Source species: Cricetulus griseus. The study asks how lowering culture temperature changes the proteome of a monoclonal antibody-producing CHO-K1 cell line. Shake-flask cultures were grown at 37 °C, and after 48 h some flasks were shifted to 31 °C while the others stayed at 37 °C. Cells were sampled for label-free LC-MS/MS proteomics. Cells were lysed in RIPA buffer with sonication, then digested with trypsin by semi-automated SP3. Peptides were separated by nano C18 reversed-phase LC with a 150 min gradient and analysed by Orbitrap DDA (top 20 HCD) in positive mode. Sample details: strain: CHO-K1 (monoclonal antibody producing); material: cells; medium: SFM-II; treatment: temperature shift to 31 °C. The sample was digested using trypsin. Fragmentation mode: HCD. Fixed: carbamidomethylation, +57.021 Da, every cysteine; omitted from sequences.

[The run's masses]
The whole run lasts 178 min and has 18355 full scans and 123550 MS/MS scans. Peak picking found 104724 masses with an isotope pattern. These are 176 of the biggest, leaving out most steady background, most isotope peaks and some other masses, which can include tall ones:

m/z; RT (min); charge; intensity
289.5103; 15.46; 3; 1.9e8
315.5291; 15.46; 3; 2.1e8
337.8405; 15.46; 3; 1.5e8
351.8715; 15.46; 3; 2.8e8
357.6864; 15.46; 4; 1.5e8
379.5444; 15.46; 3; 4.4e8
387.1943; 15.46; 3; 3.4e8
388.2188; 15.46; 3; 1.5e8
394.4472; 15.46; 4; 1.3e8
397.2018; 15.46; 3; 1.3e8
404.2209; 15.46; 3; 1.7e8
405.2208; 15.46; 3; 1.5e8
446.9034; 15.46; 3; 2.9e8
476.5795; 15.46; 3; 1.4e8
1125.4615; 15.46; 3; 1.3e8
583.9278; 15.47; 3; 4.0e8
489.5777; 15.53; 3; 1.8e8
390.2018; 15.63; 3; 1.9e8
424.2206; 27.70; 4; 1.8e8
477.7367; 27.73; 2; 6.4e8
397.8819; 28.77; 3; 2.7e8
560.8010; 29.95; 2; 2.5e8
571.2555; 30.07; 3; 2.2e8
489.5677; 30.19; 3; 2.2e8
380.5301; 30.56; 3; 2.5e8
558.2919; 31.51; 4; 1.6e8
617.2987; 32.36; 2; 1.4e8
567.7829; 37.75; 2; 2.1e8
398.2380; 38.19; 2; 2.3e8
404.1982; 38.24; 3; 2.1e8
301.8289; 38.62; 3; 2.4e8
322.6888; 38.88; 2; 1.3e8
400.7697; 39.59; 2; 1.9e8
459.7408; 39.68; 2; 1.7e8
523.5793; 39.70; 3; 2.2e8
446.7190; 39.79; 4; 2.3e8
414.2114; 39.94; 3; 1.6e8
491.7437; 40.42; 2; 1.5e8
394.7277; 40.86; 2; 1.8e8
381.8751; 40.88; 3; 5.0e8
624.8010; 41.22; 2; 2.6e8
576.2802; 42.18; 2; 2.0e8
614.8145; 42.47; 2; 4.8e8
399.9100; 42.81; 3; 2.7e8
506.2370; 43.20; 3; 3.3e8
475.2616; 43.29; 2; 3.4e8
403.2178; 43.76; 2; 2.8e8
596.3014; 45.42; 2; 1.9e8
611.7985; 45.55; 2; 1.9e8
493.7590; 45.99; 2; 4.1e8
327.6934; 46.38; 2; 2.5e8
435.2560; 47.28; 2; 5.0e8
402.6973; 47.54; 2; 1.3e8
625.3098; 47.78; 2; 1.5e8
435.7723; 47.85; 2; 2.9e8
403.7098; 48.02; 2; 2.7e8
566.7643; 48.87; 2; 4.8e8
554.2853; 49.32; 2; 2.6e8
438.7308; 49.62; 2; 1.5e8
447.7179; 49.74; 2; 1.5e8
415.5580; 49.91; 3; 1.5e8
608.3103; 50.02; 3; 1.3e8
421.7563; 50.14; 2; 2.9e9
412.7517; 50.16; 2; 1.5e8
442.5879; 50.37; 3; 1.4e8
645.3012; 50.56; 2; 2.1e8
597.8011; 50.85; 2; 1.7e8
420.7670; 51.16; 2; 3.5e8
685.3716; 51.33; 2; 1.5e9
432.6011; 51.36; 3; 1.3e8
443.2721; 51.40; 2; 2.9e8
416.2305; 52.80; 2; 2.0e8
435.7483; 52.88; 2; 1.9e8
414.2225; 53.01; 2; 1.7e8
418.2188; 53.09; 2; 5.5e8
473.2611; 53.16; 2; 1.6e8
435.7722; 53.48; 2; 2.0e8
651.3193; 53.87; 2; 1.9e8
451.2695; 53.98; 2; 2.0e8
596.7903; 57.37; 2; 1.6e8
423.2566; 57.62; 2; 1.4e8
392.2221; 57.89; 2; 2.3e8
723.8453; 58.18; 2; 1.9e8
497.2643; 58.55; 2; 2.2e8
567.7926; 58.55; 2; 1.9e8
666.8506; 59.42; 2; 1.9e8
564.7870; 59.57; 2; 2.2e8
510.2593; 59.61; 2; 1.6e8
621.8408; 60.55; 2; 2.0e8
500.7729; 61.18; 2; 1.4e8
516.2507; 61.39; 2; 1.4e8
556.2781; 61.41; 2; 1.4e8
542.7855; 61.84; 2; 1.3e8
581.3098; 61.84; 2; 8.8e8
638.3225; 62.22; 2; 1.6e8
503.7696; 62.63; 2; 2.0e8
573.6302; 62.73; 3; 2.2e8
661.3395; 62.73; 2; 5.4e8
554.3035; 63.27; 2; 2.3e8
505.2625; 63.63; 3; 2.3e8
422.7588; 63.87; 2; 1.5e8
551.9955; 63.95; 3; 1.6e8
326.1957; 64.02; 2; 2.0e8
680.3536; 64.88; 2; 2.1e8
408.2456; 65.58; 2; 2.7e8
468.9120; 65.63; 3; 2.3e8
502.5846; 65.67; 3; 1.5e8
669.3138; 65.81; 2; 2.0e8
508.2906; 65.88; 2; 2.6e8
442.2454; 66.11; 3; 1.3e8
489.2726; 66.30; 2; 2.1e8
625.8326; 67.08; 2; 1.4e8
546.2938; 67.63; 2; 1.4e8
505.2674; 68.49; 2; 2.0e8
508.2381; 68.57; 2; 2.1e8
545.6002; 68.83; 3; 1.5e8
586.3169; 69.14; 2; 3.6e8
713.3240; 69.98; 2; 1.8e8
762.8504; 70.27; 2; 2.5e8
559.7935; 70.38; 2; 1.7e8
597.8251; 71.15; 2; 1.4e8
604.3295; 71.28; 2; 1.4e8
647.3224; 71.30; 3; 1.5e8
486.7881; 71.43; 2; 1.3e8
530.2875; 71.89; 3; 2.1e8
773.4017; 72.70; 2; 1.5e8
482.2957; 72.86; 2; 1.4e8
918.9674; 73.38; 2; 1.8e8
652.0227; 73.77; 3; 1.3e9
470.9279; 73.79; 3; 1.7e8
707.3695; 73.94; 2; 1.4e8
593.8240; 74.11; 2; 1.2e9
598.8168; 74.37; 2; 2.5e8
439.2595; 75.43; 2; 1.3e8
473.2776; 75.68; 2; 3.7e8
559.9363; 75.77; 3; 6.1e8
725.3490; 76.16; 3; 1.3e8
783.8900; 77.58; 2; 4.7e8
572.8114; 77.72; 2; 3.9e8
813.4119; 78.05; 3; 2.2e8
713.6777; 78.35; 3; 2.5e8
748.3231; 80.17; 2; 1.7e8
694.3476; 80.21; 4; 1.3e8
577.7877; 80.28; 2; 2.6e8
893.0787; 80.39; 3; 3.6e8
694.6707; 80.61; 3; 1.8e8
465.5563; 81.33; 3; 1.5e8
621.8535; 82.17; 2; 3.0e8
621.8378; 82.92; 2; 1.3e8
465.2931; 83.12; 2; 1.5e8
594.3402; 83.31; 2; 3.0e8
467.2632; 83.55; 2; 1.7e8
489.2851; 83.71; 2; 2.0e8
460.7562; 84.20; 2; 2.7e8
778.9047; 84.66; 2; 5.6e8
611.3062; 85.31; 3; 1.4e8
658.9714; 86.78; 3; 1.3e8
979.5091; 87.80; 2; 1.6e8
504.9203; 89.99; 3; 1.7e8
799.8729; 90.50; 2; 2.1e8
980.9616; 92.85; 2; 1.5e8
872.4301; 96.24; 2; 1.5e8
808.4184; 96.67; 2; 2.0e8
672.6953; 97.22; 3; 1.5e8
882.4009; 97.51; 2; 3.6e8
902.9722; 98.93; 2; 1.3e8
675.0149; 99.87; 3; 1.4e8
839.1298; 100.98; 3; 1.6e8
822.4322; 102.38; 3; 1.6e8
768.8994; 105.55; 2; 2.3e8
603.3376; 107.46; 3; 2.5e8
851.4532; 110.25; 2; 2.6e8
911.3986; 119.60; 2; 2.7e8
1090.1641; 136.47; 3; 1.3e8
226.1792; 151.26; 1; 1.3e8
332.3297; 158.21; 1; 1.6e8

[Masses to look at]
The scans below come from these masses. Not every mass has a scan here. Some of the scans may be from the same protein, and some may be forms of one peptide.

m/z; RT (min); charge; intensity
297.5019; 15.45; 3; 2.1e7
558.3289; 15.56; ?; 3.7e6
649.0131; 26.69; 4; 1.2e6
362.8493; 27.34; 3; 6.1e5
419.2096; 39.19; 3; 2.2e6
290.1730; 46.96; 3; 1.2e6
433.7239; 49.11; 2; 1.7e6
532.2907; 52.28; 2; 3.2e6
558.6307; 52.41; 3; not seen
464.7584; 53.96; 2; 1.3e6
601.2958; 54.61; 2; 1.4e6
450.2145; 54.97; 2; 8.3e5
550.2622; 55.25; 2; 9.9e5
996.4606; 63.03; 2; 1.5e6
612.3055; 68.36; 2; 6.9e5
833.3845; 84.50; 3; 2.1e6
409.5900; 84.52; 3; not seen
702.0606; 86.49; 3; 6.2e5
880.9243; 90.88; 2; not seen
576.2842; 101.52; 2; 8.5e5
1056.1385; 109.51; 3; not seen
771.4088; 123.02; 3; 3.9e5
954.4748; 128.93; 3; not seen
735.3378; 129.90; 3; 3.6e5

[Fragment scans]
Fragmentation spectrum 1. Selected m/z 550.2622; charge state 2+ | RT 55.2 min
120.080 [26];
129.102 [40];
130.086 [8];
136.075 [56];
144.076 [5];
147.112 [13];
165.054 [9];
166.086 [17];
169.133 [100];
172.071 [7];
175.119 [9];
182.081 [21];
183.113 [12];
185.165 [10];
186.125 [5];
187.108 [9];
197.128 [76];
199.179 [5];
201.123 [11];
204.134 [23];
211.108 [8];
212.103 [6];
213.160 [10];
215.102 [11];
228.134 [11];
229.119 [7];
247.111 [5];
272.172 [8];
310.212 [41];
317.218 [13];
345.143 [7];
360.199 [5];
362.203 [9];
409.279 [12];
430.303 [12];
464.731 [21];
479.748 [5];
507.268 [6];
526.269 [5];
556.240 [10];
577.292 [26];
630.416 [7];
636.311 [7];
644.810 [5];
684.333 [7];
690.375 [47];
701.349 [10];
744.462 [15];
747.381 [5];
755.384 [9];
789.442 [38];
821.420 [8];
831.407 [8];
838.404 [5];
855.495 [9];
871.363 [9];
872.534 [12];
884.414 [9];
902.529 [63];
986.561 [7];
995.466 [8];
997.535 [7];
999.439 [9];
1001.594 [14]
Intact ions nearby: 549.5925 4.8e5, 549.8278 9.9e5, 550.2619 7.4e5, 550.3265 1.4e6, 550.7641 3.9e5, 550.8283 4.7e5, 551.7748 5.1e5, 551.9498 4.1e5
Peaks accounted for:
  182.081 y1
  345.143 y2
  556.240 y4
  684.333 y5
  831.407 y6
  464.731 y7++
  172.071 b2
  755.384 b7
  144.076 a2
  120.080 imm(F)
  136.075 imm(Y)
First choice: NGPFKPNYY
Assignment confidence: 0.90
From: S-adenosylhomocysteine hydrolase-like 1 (Ahcyl1, A0A8C2QKN7)

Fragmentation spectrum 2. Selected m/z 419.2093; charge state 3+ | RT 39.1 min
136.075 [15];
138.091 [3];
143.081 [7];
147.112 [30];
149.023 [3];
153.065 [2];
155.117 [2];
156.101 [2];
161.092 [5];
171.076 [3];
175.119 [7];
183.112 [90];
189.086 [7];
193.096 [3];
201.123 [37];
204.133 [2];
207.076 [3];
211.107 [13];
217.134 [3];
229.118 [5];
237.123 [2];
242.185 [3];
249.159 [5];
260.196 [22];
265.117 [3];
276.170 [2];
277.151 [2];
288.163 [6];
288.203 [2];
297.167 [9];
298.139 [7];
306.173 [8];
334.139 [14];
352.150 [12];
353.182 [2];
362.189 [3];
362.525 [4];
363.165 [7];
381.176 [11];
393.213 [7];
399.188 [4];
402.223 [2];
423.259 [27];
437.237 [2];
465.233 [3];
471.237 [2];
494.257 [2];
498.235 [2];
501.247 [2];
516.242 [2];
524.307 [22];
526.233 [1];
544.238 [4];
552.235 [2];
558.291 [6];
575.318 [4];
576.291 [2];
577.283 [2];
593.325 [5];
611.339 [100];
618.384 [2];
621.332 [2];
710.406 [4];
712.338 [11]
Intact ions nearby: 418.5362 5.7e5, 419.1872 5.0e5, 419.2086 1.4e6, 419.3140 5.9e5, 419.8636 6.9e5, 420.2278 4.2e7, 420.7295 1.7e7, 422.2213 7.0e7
Peaks accounted for:
  175.119 y1
  501.247 y3
  712.338 y5
  494.257 y7++
  362.189 y8+++
  136.075 imm(Y)
  362.525 y8+++ iso1
First choice: NGPFKPNYYR
Assignment confidence: 0.90
From: S-adenosylhomocysteine hydrolase-like 1 (Ahcyl1, A0A8C2QKN7)

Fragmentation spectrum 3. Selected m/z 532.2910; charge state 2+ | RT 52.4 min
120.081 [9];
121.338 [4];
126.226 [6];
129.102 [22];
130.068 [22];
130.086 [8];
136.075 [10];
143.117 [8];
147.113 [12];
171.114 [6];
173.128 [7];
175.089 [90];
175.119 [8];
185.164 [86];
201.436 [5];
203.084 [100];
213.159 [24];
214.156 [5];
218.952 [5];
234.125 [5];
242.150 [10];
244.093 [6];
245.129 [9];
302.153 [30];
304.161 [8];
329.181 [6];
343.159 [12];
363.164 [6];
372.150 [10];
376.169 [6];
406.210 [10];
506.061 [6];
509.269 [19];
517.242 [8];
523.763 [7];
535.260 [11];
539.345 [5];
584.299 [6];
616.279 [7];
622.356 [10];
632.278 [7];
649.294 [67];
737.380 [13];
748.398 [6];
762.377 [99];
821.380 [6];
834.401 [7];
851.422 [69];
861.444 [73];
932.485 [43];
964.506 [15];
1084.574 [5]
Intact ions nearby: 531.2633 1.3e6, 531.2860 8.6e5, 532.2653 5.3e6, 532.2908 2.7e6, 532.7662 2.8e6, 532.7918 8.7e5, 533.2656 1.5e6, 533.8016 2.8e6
Peaks accounted for:
  147.113 y1
  509.269 y4
  622.356 y5
  737.380 y6
  851.422 y7
  964.506 y8
  213.159 b2
  129.102 y1-H2O
  130.086 y1-NH3
  329.181 y3-NH3
  834.401 y7-NH3
  185.164 a2
  343.159 internal LND
  363.164 internal YQA
  136.075 imm(Y)
First choice: VLNDIYQAK
Assignment confidence: 0.99
From: Peroxisomal carnitine O-octanoyltransferase (H671_1g3423, A0A061IKE6)
Likely also present: MAVLNEQMK [z=2] - b2 203.084, b3 302.153, y3 406.210, y5 649.294, y6 762.377, y7 861.444, y8 932.485

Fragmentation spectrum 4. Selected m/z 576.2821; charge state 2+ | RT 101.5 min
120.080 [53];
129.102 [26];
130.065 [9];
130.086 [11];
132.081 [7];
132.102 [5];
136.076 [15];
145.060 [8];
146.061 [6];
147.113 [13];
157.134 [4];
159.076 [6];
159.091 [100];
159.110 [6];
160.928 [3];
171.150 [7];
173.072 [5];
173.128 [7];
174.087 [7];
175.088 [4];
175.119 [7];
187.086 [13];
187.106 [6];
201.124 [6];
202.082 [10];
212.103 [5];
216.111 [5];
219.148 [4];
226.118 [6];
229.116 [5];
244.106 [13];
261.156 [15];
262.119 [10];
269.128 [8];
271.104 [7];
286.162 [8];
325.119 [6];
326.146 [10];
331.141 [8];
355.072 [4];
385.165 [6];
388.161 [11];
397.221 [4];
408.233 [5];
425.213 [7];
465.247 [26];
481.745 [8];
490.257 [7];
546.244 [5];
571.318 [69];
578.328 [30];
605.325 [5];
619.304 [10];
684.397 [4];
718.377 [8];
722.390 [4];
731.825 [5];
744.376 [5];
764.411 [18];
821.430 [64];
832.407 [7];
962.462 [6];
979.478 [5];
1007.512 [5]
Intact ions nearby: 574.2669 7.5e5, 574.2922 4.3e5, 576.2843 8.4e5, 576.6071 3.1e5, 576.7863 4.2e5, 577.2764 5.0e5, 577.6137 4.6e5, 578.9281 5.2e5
Peaks accounted for:
  147.113 y1
  261.156 y2
  465.247 y4
  578.328 y5
  764.411 y6
  821.430 y7
  1007.512 y8
  145.060 b2
  331.141 b3
  388.161 b4
  129.102 y1-H2O
  130.086 y1-NH3
  244.106 internal GW
  262.119 internal FN
  120.080 imm(F)
  159.091 imm(W)
First choice: SGWGWLGFNK
Assignment confidence: 0.99
From: Superoxide dismutase (Sod2, A0A9J7JGJ2)

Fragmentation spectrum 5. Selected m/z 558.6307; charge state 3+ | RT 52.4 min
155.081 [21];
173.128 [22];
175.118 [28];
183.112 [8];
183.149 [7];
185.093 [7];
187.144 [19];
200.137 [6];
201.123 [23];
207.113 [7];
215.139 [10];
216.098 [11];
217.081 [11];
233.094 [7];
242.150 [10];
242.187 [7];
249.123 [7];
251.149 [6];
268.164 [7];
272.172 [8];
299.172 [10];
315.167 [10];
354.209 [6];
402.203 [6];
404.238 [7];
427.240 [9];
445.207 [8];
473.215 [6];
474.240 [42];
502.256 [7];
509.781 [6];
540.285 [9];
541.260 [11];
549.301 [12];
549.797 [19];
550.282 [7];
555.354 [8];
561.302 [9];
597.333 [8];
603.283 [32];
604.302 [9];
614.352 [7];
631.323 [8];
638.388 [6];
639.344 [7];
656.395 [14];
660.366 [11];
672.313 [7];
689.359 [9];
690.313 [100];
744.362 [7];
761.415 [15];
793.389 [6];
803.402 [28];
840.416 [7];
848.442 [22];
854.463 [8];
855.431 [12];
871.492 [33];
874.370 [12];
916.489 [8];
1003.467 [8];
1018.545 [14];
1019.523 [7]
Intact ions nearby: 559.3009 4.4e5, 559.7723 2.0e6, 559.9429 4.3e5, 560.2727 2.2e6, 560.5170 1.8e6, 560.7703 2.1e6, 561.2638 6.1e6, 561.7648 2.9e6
Peaks accounted for:
  175.118 y1
  474.240 y4
  603.283 y5
  690.313 y6
  803.402 y7
  402.203 y7++
  242.187 b2
  555.354 b5
  656.395 b6
  871.492 b8
  672.313 y6-H2O
  638.388 b6-H2O
  854.463 b8-NH3
  427.240 b8-H2O++
  173.128 internal LS-CO
  183.112 internal LS-H2O
  187.144 internal LT-CO
  201.123 internal LS
  215.139 internal LT
  216.098 internal SQ
  217.081 internal SE
  242.150 internal QL
First choice: KLEALTSQLSEGNQR
Assignment confidence: 0.99
From: Meiotic nuclear division protein 1 homolog (Mnd1, A0A8C2N339)

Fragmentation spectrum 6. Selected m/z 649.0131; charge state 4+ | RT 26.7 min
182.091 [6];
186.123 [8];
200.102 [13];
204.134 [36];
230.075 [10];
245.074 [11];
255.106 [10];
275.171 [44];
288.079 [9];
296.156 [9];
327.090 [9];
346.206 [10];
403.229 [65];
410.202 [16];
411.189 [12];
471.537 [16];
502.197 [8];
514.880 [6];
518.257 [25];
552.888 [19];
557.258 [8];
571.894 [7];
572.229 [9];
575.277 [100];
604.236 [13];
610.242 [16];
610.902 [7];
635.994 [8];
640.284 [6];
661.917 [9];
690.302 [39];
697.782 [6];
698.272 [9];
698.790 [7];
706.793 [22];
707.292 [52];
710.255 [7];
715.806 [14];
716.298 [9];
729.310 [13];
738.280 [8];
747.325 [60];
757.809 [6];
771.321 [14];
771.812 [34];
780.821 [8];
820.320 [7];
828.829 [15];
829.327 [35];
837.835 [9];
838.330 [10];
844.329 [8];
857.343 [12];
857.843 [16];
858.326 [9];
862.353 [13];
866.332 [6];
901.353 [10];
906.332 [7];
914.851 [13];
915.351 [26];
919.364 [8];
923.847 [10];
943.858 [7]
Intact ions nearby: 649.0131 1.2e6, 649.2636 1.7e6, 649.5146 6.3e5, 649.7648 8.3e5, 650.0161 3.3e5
Peaks accounted for:
  204.134 y2
  275.171 y3
  346.206 y4
  403.229 y5
  518.257 y6
  575.277 y7
  690.302 y8
  747.325 y9
  862.353 y10
  919.364 y11
  200.102 b2
  557.258 b5
  715.806 b12++
  837.835 b14++
  186.123 y2-H2O
  729.310 y9-H2O
  844.329 y10-H2O
  901.353 y11-H2O
  182.091 b2-H2O
  296.156 b3-NH3
  410.202 b4-H2O
  411.189 b4-NH3
  706.793 b12-H2O++
  707.292 b12-NH3++
  771.321 b13-H2O++
  771.812 b13-NH3++
  828.829 b14-H2O++
  829.327 b14-NH3++
  857.343 b15-H2O++
  857.843 b15-NH3++
  914.851 b16-H2O++
  915.351 b16-NH3++
  943.858 b17-NH3++
  230.075 internal GDG
  245.074 internal DE
  838.330 b14++ iso1
First choice: QALDEKERDDDDEDGDGDGDGAAGK
Assignment confidence: 0.99
From: Methionine aminopeptidase 2 (Metap2, G3HBJ9)

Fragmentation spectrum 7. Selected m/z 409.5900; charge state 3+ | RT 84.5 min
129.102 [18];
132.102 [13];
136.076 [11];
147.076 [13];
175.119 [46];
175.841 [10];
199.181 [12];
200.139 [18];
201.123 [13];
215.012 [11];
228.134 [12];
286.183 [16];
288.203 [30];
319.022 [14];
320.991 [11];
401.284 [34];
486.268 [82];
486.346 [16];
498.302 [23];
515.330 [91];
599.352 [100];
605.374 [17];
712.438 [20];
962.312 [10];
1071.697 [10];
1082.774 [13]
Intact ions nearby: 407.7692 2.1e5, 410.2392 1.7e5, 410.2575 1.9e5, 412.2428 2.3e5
Peaks accounted for:
  175.119 y1
  288.203 y2
  401.284 y3
  515.330 y4
  486.268 b4
  599.352 b5
  712.438 b6
  498.302 y4-NH3
  200.139 internal LN-CO
  228.134 internal LN
First choice: LRTDLLNIIR
Assignment confidence: 0.99
From: Telomeric repeat-binding factor 2 (Terf2, A0A9J7FJP0)

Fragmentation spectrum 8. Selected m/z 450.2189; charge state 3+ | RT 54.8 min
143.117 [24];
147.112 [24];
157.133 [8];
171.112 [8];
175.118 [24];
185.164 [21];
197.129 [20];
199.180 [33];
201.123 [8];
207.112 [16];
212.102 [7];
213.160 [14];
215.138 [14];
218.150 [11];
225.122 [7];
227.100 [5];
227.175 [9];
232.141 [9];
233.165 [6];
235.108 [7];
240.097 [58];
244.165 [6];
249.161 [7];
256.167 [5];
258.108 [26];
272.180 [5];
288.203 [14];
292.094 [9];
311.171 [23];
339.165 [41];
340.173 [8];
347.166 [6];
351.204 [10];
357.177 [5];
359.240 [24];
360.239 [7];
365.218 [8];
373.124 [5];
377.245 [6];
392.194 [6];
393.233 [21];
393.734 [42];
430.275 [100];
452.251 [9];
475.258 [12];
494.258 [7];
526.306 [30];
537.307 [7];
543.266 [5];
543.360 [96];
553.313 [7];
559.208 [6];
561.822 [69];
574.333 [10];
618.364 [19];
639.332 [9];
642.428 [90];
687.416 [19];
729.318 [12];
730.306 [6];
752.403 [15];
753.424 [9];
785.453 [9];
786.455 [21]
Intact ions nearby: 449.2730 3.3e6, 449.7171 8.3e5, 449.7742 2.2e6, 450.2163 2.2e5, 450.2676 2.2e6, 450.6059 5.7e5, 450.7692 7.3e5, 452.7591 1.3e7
Peaks accounted for: none
First choice: none found
Some peaks fit a peptide that may have been co-isolated: EQVIAALR [z=2] - y1 175.118, b2 258.108, y2 288.203, b3 357.177, y3 359.240, y4 430.275, y5 543.360, y6 642.428

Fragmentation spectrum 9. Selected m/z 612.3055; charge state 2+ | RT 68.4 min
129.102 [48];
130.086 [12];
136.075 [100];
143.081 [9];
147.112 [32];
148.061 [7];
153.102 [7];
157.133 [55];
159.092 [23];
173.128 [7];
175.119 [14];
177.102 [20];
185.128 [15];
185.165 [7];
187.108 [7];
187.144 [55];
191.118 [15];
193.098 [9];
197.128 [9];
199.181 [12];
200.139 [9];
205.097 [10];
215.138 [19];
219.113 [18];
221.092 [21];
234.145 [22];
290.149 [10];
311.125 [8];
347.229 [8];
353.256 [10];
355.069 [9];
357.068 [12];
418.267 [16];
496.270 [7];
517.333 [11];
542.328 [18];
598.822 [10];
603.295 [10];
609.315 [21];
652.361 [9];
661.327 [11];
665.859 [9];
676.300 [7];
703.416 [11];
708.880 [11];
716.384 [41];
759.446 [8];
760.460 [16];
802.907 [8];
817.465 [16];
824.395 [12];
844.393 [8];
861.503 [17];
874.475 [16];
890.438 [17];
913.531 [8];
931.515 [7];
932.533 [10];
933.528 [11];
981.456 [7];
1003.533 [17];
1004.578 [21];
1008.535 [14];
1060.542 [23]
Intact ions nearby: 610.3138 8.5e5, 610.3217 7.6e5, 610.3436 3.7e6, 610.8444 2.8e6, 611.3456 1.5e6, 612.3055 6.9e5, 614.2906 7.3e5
Peaks accounted for:
  147.112 y1
  234.145 y2
  347.229 y3
  418.267 y4
  517.333 y5
  703.416 y6
  817.465 y7
  874.475 y8
  1003.533 y9
  1060.542 y10
  221.092 b2
  129.102 y1-H2O
  130.086 y1-NH3
  193.098 a2
  603.295 p-H2O++
  136.075 imm(Y)
  159.092 imm(W)
First choice: YGEGNWVAISK
Assignment confidence: 0.99
From: Telomeric repeat-binding factor 2 (Terf2, A0A9J7FJP0)

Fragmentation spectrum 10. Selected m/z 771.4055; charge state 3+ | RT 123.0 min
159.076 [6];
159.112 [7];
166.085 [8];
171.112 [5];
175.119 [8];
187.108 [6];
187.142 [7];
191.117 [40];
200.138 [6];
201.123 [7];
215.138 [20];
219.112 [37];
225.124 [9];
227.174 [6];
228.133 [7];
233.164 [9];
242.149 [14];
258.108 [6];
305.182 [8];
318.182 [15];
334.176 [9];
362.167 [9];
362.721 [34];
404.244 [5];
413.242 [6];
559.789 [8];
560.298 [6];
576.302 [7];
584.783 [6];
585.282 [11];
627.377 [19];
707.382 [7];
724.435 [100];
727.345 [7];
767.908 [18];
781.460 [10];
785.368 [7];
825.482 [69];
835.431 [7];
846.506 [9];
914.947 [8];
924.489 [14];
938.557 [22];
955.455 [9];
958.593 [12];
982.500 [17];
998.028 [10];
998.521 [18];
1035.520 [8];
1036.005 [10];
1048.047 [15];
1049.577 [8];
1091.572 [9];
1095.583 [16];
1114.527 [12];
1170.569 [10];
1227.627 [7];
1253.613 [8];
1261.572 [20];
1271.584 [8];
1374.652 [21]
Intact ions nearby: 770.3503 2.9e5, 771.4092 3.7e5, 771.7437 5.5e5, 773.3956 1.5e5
Peaks accounted for:
  175.119 y1
  627.377 y5
  724.435 y6
  362.721 y6++
  825.482 y7
  413.242 y7++
  938.557 y8
  767.908 y13++
  924.489 y16++
  998.028 y17++
  219.112 b2
  318.182 b3
  1261.572 b11
  1374.652 b12
  404.244 y7-H2O++
  191.117 a2
  187.142 internal IT-CO
  215.138 internal IT
  227.174 internal LI
  998.521 y17++ iso1
First choice: AFVFDVVHEGCLITPPELLR
Assignment confidence: 0.99
From: Peroxisomal carnitine O-octanoyltransferase (H671_1g3423, A0A061IKE6)

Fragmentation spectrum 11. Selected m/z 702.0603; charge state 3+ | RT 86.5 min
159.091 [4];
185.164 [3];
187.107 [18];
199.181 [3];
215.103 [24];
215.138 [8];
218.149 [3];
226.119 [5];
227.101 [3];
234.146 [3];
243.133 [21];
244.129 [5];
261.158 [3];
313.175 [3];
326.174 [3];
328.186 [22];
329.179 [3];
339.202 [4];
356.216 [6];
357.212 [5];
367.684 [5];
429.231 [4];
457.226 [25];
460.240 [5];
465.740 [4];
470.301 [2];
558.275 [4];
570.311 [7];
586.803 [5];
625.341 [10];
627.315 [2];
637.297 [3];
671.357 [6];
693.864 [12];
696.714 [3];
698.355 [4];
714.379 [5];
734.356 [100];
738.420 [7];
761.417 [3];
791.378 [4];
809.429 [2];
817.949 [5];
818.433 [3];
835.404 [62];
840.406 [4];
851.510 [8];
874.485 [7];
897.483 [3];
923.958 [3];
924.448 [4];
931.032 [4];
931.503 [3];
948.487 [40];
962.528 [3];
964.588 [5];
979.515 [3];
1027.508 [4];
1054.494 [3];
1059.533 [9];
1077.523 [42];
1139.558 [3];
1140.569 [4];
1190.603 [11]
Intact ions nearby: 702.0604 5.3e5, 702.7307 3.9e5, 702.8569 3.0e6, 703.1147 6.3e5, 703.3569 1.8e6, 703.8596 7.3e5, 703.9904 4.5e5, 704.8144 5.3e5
Peaks accounted for:
  218.149 y2
  625.341 y6
  313.175 y6++
  738.420 y7
  851.510 y8
  964.588 y9
  817.949 y15++
  874.485 y16++
  931.032 y17++
  244.129 b2
  357.212 b3
  470.301 b4
  328.186 b6++
  1027.508 b9
  1140.569 b10
  809.429 y15-NH3++
  226.119 b2-H2O
  227.101 b2-NH3
  339.202 b3-H2O
First choice: DKLLNAQDEILLLHQAAAK
Assignment confidence: 0.99
From: Sarcolemmal membrane-associated protein (Slmap, A0A8C2N259)

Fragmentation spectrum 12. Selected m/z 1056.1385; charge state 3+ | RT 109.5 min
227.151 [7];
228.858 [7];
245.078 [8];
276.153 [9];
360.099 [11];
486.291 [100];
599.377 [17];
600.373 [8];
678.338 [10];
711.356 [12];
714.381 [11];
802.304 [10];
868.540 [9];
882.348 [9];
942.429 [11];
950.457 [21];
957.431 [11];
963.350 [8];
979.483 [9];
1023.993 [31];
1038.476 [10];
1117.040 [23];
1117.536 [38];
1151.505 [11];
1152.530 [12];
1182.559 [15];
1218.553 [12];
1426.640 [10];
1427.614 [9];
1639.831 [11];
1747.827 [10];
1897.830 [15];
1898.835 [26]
Peaks accounted for:
  276.153 y2
  486.291 y4
  599.377 y5
  868.540 y8
  950.457 y17++
  1023.993 y18++
  1117.040 y19++
  1182.559 y20++
  1426.640 y24++
  802.304 b7
  1639.831 y15-NH3
  245.078 internal ED
  1117.536 y19++ iso1
First choice: ALEDDEEMWFNEDDDEEGKAVVIPIEK via the M+1 peak
Assignment confidence: 0.90
From: Polynucleotide phosphorylase 1 (H671_1g2803, A0A061IPL2)

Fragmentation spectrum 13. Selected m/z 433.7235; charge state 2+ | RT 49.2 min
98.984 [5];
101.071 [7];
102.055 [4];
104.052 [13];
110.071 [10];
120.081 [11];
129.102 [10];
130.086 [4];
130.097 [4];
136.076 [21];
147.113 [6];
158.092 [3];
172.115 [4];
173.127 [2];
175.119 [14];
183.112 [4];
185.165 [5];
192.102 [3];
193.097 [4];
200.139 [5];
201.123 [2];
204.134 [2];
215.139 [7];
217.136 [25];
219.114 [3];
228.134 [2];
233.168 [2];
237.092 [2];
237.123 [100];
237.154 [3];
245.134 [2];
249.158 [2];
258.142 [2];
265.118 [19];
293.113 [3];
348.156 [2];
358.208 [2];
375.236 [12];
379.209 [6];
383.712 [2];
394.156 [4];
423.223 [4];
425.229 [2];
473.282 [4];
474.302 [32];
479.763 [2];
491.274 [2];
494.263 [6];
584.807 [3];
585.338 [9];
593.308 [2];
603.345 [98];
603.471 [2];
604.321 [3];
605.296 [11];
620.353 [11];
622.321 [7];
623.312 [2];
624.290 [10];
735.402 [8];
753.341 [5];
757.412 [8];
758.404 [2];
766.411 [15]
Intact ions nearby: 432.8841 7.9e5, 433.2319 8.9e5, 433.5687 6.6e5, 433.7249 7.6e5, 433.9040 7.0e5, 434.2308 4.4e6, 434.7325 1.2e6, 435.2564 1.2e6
Peaks accounted for:
  147.113 y1
  423.223 y3
  494.263 y4
  622.321 y5
  735.402 y6
  245.134 b2
  129.102 y1-H2O
  130.086 y1-NH3
  258.142 y2-H2O
  605.296 y5-NH3
  217.136 a2
  101.071 imm(Q)
  102.055 imm(E)
  104.052 imm(M)
  120.081 imm(F)
First choice: MLQAFEK
Assignment confidence: 0.98
From: Peroxisomal carnitine O-octanoyltransferase (H671_1g3423, A0A061IKE6)
Likely also present: TYEVSLR [z=2] - y1 175.119, b2 265.118, y3 375.236, y4 474.302, y5 603.345, y6 766.411

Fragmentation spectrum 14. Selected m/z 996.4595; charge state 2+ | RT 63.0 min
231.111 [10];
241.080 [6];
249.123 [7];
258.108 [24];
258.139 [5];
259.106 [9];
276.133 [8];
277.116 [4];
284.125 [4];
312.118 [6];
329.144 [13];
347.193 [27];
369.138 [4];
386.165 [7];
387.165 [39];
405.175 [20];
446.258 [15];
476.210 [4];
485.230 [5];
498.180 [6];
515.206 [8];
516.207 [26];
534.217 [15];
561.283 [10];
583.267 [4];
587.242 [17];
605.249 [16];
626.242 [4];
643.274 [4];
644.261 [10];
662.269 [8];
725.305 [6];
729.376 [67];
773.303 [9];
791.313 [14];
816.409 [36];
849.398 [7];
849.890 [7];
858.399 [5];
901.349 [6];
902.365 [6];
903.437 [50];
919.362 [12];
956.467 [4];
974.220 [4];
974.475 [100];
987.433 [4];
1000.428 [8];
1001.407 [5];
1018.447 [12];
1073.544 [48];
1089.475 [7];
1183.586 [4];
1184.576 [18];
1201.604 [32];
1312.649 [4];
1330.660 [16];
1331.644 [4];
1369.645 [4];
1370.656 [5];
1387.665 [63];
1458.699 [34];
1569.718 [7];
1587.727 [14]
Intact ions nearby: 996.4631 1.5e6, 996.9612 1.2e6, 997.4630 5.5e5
Peaks accounted for:
  347.193 y3
  446.258 y4
  561.283 y5
  729.376 y7
  816.409 y8
  903.437 y9
  974.475 y10
  1073.544 y11
  1201.604 y12
  1330.660 y13
  1387.665 y14
  1458.699 y15
  1587.727 y16
  858.399 y17++
  277.116 b2
  405.175 b3
  534.217 b4
  605.249 b5
  662.269 b6
  791.313 b7
  919.362 b8
  1018.447 b9
  1089.475 b10
  258.139 y2-H2O
  956.467 y10-H2O
  1183.586 y12-H2O
  1184.576 y12-NH3
  1312.649 y13-H2O
  1369.645 y14-H2O
  1370.656 y14-NH3
  1569.718 y16-H2O
  849.398 y17-H2O++
  849.890 y17-NH3++
  259.106 b2-H2O
  387.165 b3-H2O
  516.207 b4-H2O
  587.242 b5-H2O
  644.261 b6-H2O
  773.303 b7-H2O
  901.349 b8-H2O
  902.365 b8-NH3
  1000.428 b9-H2O
  1001.407 b9-NH3
  249.123 a2
  987.433 p-H2O++
  258.108 internal QE
  276.133 internal FQ
  284.125 internal PAD
  329.144 internal QEA
  386.165 internal QEAG
  476.210 internal FQEA
  583.267 internal PADVAE
First choice: EFQEAGEQVASSPADVAEK
Assignment confidence: 0.99
From: 3-hydroxyisobutyrate dehydrogenase (Hibadh, A0A8C2QE64)

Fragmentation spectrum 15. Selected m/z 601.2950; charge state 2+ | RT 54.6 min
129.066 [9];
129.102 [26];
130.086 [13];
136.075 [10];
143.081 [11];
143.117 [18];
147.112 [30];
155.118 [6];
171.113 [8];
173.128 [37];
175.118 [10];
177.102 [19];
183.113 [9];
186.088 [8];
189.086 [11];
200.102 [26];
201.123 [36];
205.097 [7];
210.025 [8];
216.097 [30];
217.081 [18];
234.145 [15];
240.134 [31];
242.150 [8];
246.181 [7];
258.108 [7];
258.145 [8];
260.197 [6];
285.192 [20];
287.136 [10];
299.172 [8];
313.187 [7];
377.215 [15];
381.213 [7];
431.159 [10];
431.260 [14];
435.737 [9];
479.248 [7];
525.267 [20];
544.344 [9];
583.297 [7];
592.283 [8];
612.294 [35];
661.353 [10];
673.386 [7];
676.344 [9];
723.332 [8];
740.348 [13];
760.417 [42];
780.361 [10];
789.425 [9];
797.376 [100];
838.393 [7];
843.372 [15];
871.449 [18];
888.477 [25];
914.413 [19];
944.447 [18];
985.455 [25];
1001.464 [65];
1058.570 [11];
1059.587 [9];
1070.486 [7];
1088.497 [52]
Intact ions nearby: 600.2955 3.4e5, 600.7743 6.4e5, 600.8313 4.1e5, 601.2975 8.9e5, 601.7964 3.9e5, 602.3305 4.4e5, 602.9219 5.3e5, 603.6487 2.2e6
Peaks accounted for:
  147.112 y1
  234.145 y2
  381.213 y3
  525.267 y5
  612.294 y6
  740.348 y7
  797.376 y8
  944.447 y9
  1001.464 y10
  1088.497 y11
  201.123 b2
  258.145 b3
  129.102 y1-H2O
  130.086 y1-NH3
  723.332 y7-NH3
  1070.486 y11-H2O
  183.113 b2-H2O
  240.134 b3-H2O
  173.128 a2
  592.283 p-H2O++
  177.102 internal GF-CO
  186.088 internal GQ
  205.097 internal GF
  216.097 internal QS
First choice: LSGFGQSGSFSK
Assignment confidence: 0.99
From: Alpha-methylacyl-CoA racemase (LOC100758278, A0A3L7I507)
Likely also present: AAGLQSEIGQVK [z=2] - b2 143.081, b3 200.102, y2 246.181, b4 313.187, y4 431.260, y5 544.344, y6 673.386, y7 760.417, y8 888.477

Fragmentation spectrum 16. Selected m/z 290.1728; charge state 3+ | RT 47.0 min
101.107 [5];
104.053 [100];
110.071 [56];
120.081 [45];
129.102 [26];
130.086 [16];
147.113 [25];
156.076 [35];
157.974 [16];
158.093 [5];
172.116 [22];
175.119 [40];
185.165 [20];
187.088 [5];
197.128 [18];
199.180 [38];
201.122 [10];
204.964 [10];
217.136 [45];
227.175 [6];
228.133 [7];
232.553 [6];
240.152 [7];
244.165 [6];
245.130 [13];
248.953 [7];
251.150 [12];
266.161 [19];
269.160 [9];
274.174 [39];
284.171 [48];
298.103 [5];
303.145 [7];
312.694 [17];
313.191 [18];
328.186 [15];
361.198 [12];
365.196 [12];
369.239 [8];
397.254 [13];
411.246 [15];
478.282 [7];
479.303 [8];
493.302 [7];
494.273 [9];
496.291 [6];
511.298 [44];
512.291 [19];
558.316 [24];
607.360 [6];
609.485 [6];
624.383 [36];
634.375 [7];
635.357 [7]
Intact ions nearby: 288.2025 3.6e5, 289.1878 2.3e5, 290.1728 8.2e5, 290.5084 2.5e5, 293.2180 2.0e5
Peaks accounted for:
  147.113 y1
  284.171 y2
  397.254 y3
  511.298 y4
  624.383 y5
  312.694 y5++
  369.239 y6++
  245.130 b2
  129.102 y1-H2O
  130.086 y1-NH3
  266.161 y2-H2O
  494.273 y4-NH3
  607.360 y5-NH3
  217.136 a2
  199.180 internal LL-CO
  227.175 internal LL
  228.133 internal LN
  251.150 internal LH
  101.107 imm(K)
  104.053 imm(M)
  110.071 imm(H)
First choice: MLLNLHK
Assignment confidence: 0.99
From: 26S proteasome non-ATPase regulatory subunit 14 (Psmd14, G3I179)

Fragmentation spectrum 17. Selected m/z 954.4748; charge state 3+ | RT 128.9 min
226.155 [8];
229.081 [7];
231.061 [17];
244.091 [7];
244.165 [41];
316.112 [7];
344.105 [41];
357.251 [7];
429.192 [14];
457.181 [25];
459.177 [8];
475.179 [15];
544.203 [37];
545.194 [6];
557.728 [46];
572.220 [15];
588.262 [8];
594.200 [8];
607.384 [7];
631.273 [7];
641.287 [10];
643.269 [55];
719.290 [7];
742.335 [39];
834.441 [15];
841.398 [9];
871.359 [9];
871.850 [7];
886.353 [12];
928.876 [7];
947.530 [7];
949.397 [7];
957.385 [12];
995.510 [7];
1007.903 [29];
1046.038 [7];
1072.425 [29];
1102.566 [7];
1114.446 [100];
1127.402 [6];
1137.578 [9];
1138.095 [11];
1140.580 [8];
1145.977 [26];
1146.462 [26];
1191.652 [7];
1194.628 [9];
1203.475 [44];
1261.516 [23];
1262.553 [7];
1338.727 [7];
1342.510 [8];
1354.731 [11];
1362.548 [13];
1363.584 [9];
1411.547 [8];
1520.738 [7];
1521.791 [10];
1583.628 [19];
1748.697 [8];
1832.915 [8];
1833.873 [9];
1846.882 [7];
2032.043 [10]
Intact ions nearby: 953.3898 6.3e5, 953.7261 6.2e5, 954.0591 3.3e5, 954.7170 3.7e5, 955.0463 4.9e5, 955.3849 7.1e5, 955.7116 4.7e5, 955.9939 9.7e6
Peaks accounted for:
  244.165 y2
  357.251 y3
  607.384 y5
  1354.731 y11
  1832.915 y15
  1137.578 y20++
  475.179 b6
  588.262 b7
  226.155 y2-H2O
  641.287 b8-H2O
First choice: SGSDGAIALTGVDEAYTLEEFQHLIPK
Assignment confidence: 0.90
From: Xaa-Pro aminopeptidase 3 (Xpnpep3, A0A9J7JHD3)

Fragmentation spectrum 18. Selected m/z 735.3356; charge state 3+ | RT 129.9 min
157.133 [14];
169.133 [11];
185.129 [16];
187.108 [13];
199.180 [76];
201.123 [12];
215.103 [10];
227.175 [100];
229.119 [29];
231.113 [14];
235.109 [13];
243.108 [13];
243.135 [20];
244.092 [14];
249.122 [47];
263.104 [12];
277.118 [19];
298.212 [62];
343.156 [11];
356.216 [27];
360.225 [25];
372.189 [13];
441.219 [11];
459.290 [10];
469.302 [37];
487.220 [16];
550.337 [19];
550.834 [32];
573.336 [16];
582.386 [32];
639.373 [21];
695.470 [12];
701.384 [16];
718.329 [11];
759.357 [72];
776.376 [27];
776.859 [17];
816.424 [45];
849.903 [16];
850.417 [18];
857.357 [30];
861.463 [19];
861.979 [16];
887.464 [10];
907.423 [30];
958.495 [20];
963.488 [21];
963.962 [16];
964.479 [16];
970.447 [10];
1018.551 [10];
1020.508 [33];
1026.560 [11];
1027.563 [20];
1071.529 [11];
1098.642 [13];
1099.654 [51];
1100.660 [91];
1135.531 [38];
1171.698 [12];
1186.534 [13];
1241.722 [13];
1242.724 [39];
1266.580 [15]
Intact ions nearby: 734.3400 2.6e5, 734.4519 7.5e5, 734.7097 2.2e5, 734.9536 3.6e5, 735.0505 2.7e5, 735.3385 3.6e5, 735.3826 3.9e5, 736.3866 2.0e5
Peaks accounted for: none
First choice: no reliable match

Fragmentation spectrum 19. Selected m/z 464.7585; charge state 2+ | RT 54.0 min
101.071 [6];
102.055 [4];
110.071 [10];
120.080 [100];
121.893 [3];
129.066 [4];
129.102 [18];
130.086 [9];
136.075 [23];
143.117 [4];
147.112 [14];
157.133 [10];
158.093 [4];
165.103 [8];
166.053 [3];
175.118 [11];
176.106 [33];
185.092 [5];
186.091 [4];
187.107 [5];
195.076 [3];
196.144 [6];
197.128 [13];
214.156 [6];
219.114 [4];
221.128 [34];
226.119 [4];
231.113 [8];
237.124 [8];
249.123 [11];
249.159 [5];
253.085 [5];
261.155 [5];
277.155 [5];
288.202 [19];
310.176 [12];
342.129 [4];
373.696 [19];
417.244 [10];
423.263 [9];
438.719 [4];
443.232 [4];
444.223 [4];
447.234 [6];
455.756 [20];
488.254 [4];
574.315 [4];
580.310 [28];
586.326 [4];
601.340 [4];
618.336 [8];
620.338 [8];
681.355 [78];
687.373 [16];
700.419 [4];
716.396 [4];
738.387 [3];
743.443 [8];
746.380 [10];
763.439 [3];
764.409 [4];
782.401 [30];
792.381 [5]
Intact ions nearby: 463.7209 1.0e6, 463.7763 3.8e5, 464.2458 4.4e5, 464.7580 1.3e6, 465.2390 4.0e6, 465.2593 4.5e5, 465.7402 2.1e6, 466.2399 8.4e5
Peaks accounted for:
  147.112 y1
  310.176 y2
  423.263 y3
  586.326 y4
  687.373 y5
  782.401 b6
  129.102 y1-H2O
  130.086 y1-NH3
  488.254 b4-H2O
  601.340 b5-H2O
  764.409 b6-H2O
  101.071 a1
  214.156 a2
  455.756 p-H2O++
  136.075 imm(Y)
First choice: QLTYIYK
Assignment confidence: 0.99
From: Peroxisomal carnitine O-octanoyltransferase (H671_1g3423, A0A061IKE6)

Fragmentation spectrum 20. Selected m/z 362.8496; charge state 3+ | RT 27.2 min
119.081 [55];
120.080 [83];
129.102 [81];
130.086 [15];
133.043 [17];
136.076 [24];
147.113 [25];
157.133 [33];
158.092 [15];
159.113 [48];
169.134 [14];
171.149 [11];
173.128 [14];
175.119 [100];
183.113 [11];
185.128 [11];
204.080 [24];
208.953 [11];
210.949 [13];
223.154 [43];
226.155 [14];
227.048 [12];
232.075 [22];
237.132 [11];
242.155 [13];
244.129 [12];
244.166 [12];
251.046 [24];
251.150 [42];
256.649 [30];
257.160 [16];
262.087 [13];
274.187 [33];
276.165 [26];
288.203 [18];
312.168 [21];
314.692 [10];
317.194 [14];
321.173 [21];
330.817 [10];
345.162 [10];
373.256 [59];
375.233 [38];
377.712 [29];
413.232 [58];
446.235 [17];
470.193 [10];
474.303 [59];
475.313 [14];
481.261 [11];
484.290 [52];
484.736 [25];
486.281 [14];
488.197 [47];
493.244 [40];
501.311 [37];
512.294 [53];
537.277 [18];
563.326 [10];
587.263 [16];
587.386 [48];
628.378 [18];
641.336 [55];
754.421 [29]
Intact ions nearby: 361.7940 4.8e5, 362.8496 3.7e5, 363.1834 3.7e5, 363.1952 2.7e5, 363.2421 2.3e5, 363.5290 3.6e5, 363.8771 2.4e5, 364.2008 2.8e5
Peaks accounted for:
  175.119 y1
  276.165 y2
  375.233 y3
  512.294 y4
  256.649 y4++
  641.336 y5
  321.173 y5++
  754.421 y6
  377.712 y6++
  413.232 y7++
  493.244 y8++
  262.087 b2
  158.092 y1-NH3
  312.168 y5-H2O++
  484.736 y8-NH3++
  133.043 imm(C(cam))
First choice: TCALEHVTR
Assignment confidence: 0.99
From: Pleckstrin homology domain containing, family O member 2 (Plekho2, A0A3L7HVZ0)
Likely also present: KDDEVQVVR [z=3] - b2 244.129, y2 274.187, y3 373.256, b4 488.197, y4 501.311, b5 587.263

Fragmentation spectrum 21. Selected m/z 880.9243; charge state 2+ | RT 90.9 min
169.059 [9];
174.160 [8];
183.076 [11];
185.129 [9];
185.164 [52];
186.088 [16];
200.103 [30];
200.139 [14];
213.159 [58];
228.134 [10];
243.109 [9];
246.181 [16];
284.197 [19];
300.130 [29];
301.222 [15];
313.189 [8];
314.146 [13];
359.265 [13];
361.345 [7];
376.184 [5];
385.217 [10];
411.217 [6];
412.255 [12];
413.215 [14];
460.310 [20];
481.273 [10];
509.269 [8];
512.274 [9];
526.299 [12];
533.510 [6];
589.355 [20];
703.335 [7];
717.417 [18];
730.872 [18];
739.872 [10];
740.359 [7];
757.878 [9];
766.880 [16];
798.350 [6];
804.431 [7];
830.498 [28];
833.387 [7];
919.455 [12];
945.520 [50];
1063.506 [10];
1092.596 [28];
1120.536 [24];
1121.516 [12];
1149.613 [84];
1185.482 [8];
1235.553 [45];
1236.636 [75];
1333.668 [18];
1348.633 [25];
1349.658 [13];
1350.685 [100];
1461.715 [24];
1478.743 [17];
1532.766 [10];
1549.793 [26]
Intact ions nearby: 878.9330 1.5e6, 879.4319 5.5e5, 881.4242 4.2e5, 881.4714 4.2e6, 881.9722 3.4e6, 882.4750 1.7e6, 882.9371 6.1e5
Peaks accounted for:
  411.217 y3
  512.274 y4
  919.455 y7
  1063.506 y9
  1120.536 y10
  1235.553 y11
  1348.633 y12
  1461.715 y13
  186.088 b2
  300.130 b3
  413.215 b4
  526.299 b5
  169.059 b2-NH3
  509.269 b5-NH3
  385.217 a4
First choice: GQNLLDGGSPFYTTYK
Assignment confidence: 0.99
From: Alpha-methylacyl-CoA racemase (LOC100758278, A0A3L7I507)

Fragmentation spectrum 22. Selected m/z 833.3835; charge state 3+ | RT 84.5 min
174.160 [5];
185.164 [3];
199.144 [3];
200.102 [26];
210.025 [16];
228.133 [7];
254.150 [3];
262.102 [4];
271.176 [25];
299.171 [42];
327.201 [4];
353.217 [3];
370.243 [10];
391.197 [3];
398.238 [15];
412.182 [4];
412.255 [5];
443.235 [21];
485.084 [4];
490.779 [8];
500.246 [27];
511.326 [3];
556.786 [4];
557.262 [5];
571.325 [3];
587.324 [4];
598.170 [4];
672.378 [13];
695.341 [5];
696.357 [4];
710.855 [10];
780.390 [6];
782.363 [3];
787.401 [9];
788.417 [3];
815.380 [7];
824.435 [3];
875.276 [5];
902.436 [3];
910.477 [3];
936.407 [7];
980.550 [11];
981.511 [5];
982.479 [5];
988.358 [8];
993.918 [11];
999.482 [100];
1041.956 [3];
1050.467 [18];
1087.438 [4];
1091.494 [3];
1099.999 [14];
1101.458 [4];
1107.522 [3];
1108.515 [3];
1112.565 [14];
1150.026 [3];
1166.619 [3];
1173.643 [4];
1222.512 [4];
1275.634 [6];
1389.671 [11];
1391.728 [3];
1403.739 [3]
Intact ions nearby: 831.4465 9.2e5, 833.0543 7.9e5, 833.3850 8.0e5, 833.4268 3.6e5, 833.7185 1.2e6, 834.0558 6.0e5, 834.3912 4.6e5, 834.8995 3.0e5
Peaks accounted for: none
First choice: no peptide assigned

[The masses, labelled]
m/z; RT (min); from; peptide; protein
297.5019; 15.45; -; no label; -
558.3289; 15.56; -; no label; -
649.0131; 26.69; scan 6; QALDEKERDDDDEDGDGDGDGAAGK; Metap2
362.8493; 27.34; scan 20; TCALEHVTR; Plekho2
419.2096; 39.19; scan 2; NGPFKPNYYR; Ahcyl1
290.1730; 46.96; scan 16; MLLNLHK; Psmd14
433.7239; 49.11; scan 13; MLQAFEK; Peroxisomal carnitine O-octanoyltransferase (A0A061IKE6)
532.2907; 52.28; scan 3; VLNDIYQAK; Peroxisomal carnitine O-octanoyltransferase (A0A061IKE6)
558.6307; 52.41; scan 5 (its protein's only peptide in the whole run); KLEALTSQLSEGNQR; Mnd1 (rests on one peptide)
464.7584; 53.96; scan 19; QLTYIYK; Peroxisomal carnitine O-octanoyltransferase (A0A061IKE6)
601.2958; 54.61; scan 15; LSGFGQSGSFSK; Alpha-methylacyl-CoA racemase (A0A3L7I507)
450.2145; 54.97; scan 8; no label; -
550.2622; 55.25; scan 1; NGPFKPNYY; Ahcyl1
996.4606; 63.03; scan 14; EFQEAGEQVASSPADVAEK; Hibadh
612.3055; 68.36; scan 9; YGEGNWVAISK; Terf2
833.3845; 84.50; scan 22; no label; -
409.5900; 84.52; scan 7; LRTDLLNIIR; Terf2
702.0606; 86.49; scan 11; DKLLNAQDEILLLHQAAAK; Slmap
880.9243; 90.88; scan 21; GQNLLDGGSPFYTTYK; Alpha-methylacyl-CoA racemase (A0A3L7I507)
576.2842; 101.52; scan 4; SGWGWLGFNK; Sod2
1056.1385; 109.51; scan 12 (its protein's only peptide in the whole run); ALEDDEEMWFNEDDDEEGKAVVIPIEK via the M+1 peak; Polynucleotide phosphorylase 1 (A0A061IPL2) (rests on one peptide)
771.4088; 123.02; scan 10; AFVFDVVHEGCLITPPELLR; Peroxisomal carnitine O-octanoyltransferase (A0A061IKE6)
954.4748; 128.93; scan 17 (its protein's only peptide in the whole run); SGSDGAIALTGVDEAYTLEEFQHLIPK; Xpnpep3 (rests on one peptide)
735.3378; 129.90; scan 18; no label; -

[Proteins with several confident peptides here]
- Scans 1 and 2: 2 peptides of S-adenosylhomocysteine hydrolase-like 1 (Ahcyl1, A0A8C2QKN7). These scans cover residues 520-529 of its 530 residues.
- Scans 3, 10, 13 and 19: 4 peptides of Peroxisomal carnitine O-octanoyltransferase (H671_1g3423, A0A061IKE6). These scans cover residues 392-418, 568-576 and 675-681 of its 804 residues.
- Scans 7 and 9: 2 peptides of Telomeric repeat-binding factor 2 (Terf2, A0A9J7FJP0). These scans cover residues 233-242 and 507-517 of its 542 residues.
- Scans 15 and 21: 2 peptides of Alpha-methylacyl-CoA racemase (LOC100758278, A0A3L7I507). These scans cover residues 107-118 and 209-224 of its 382 residues.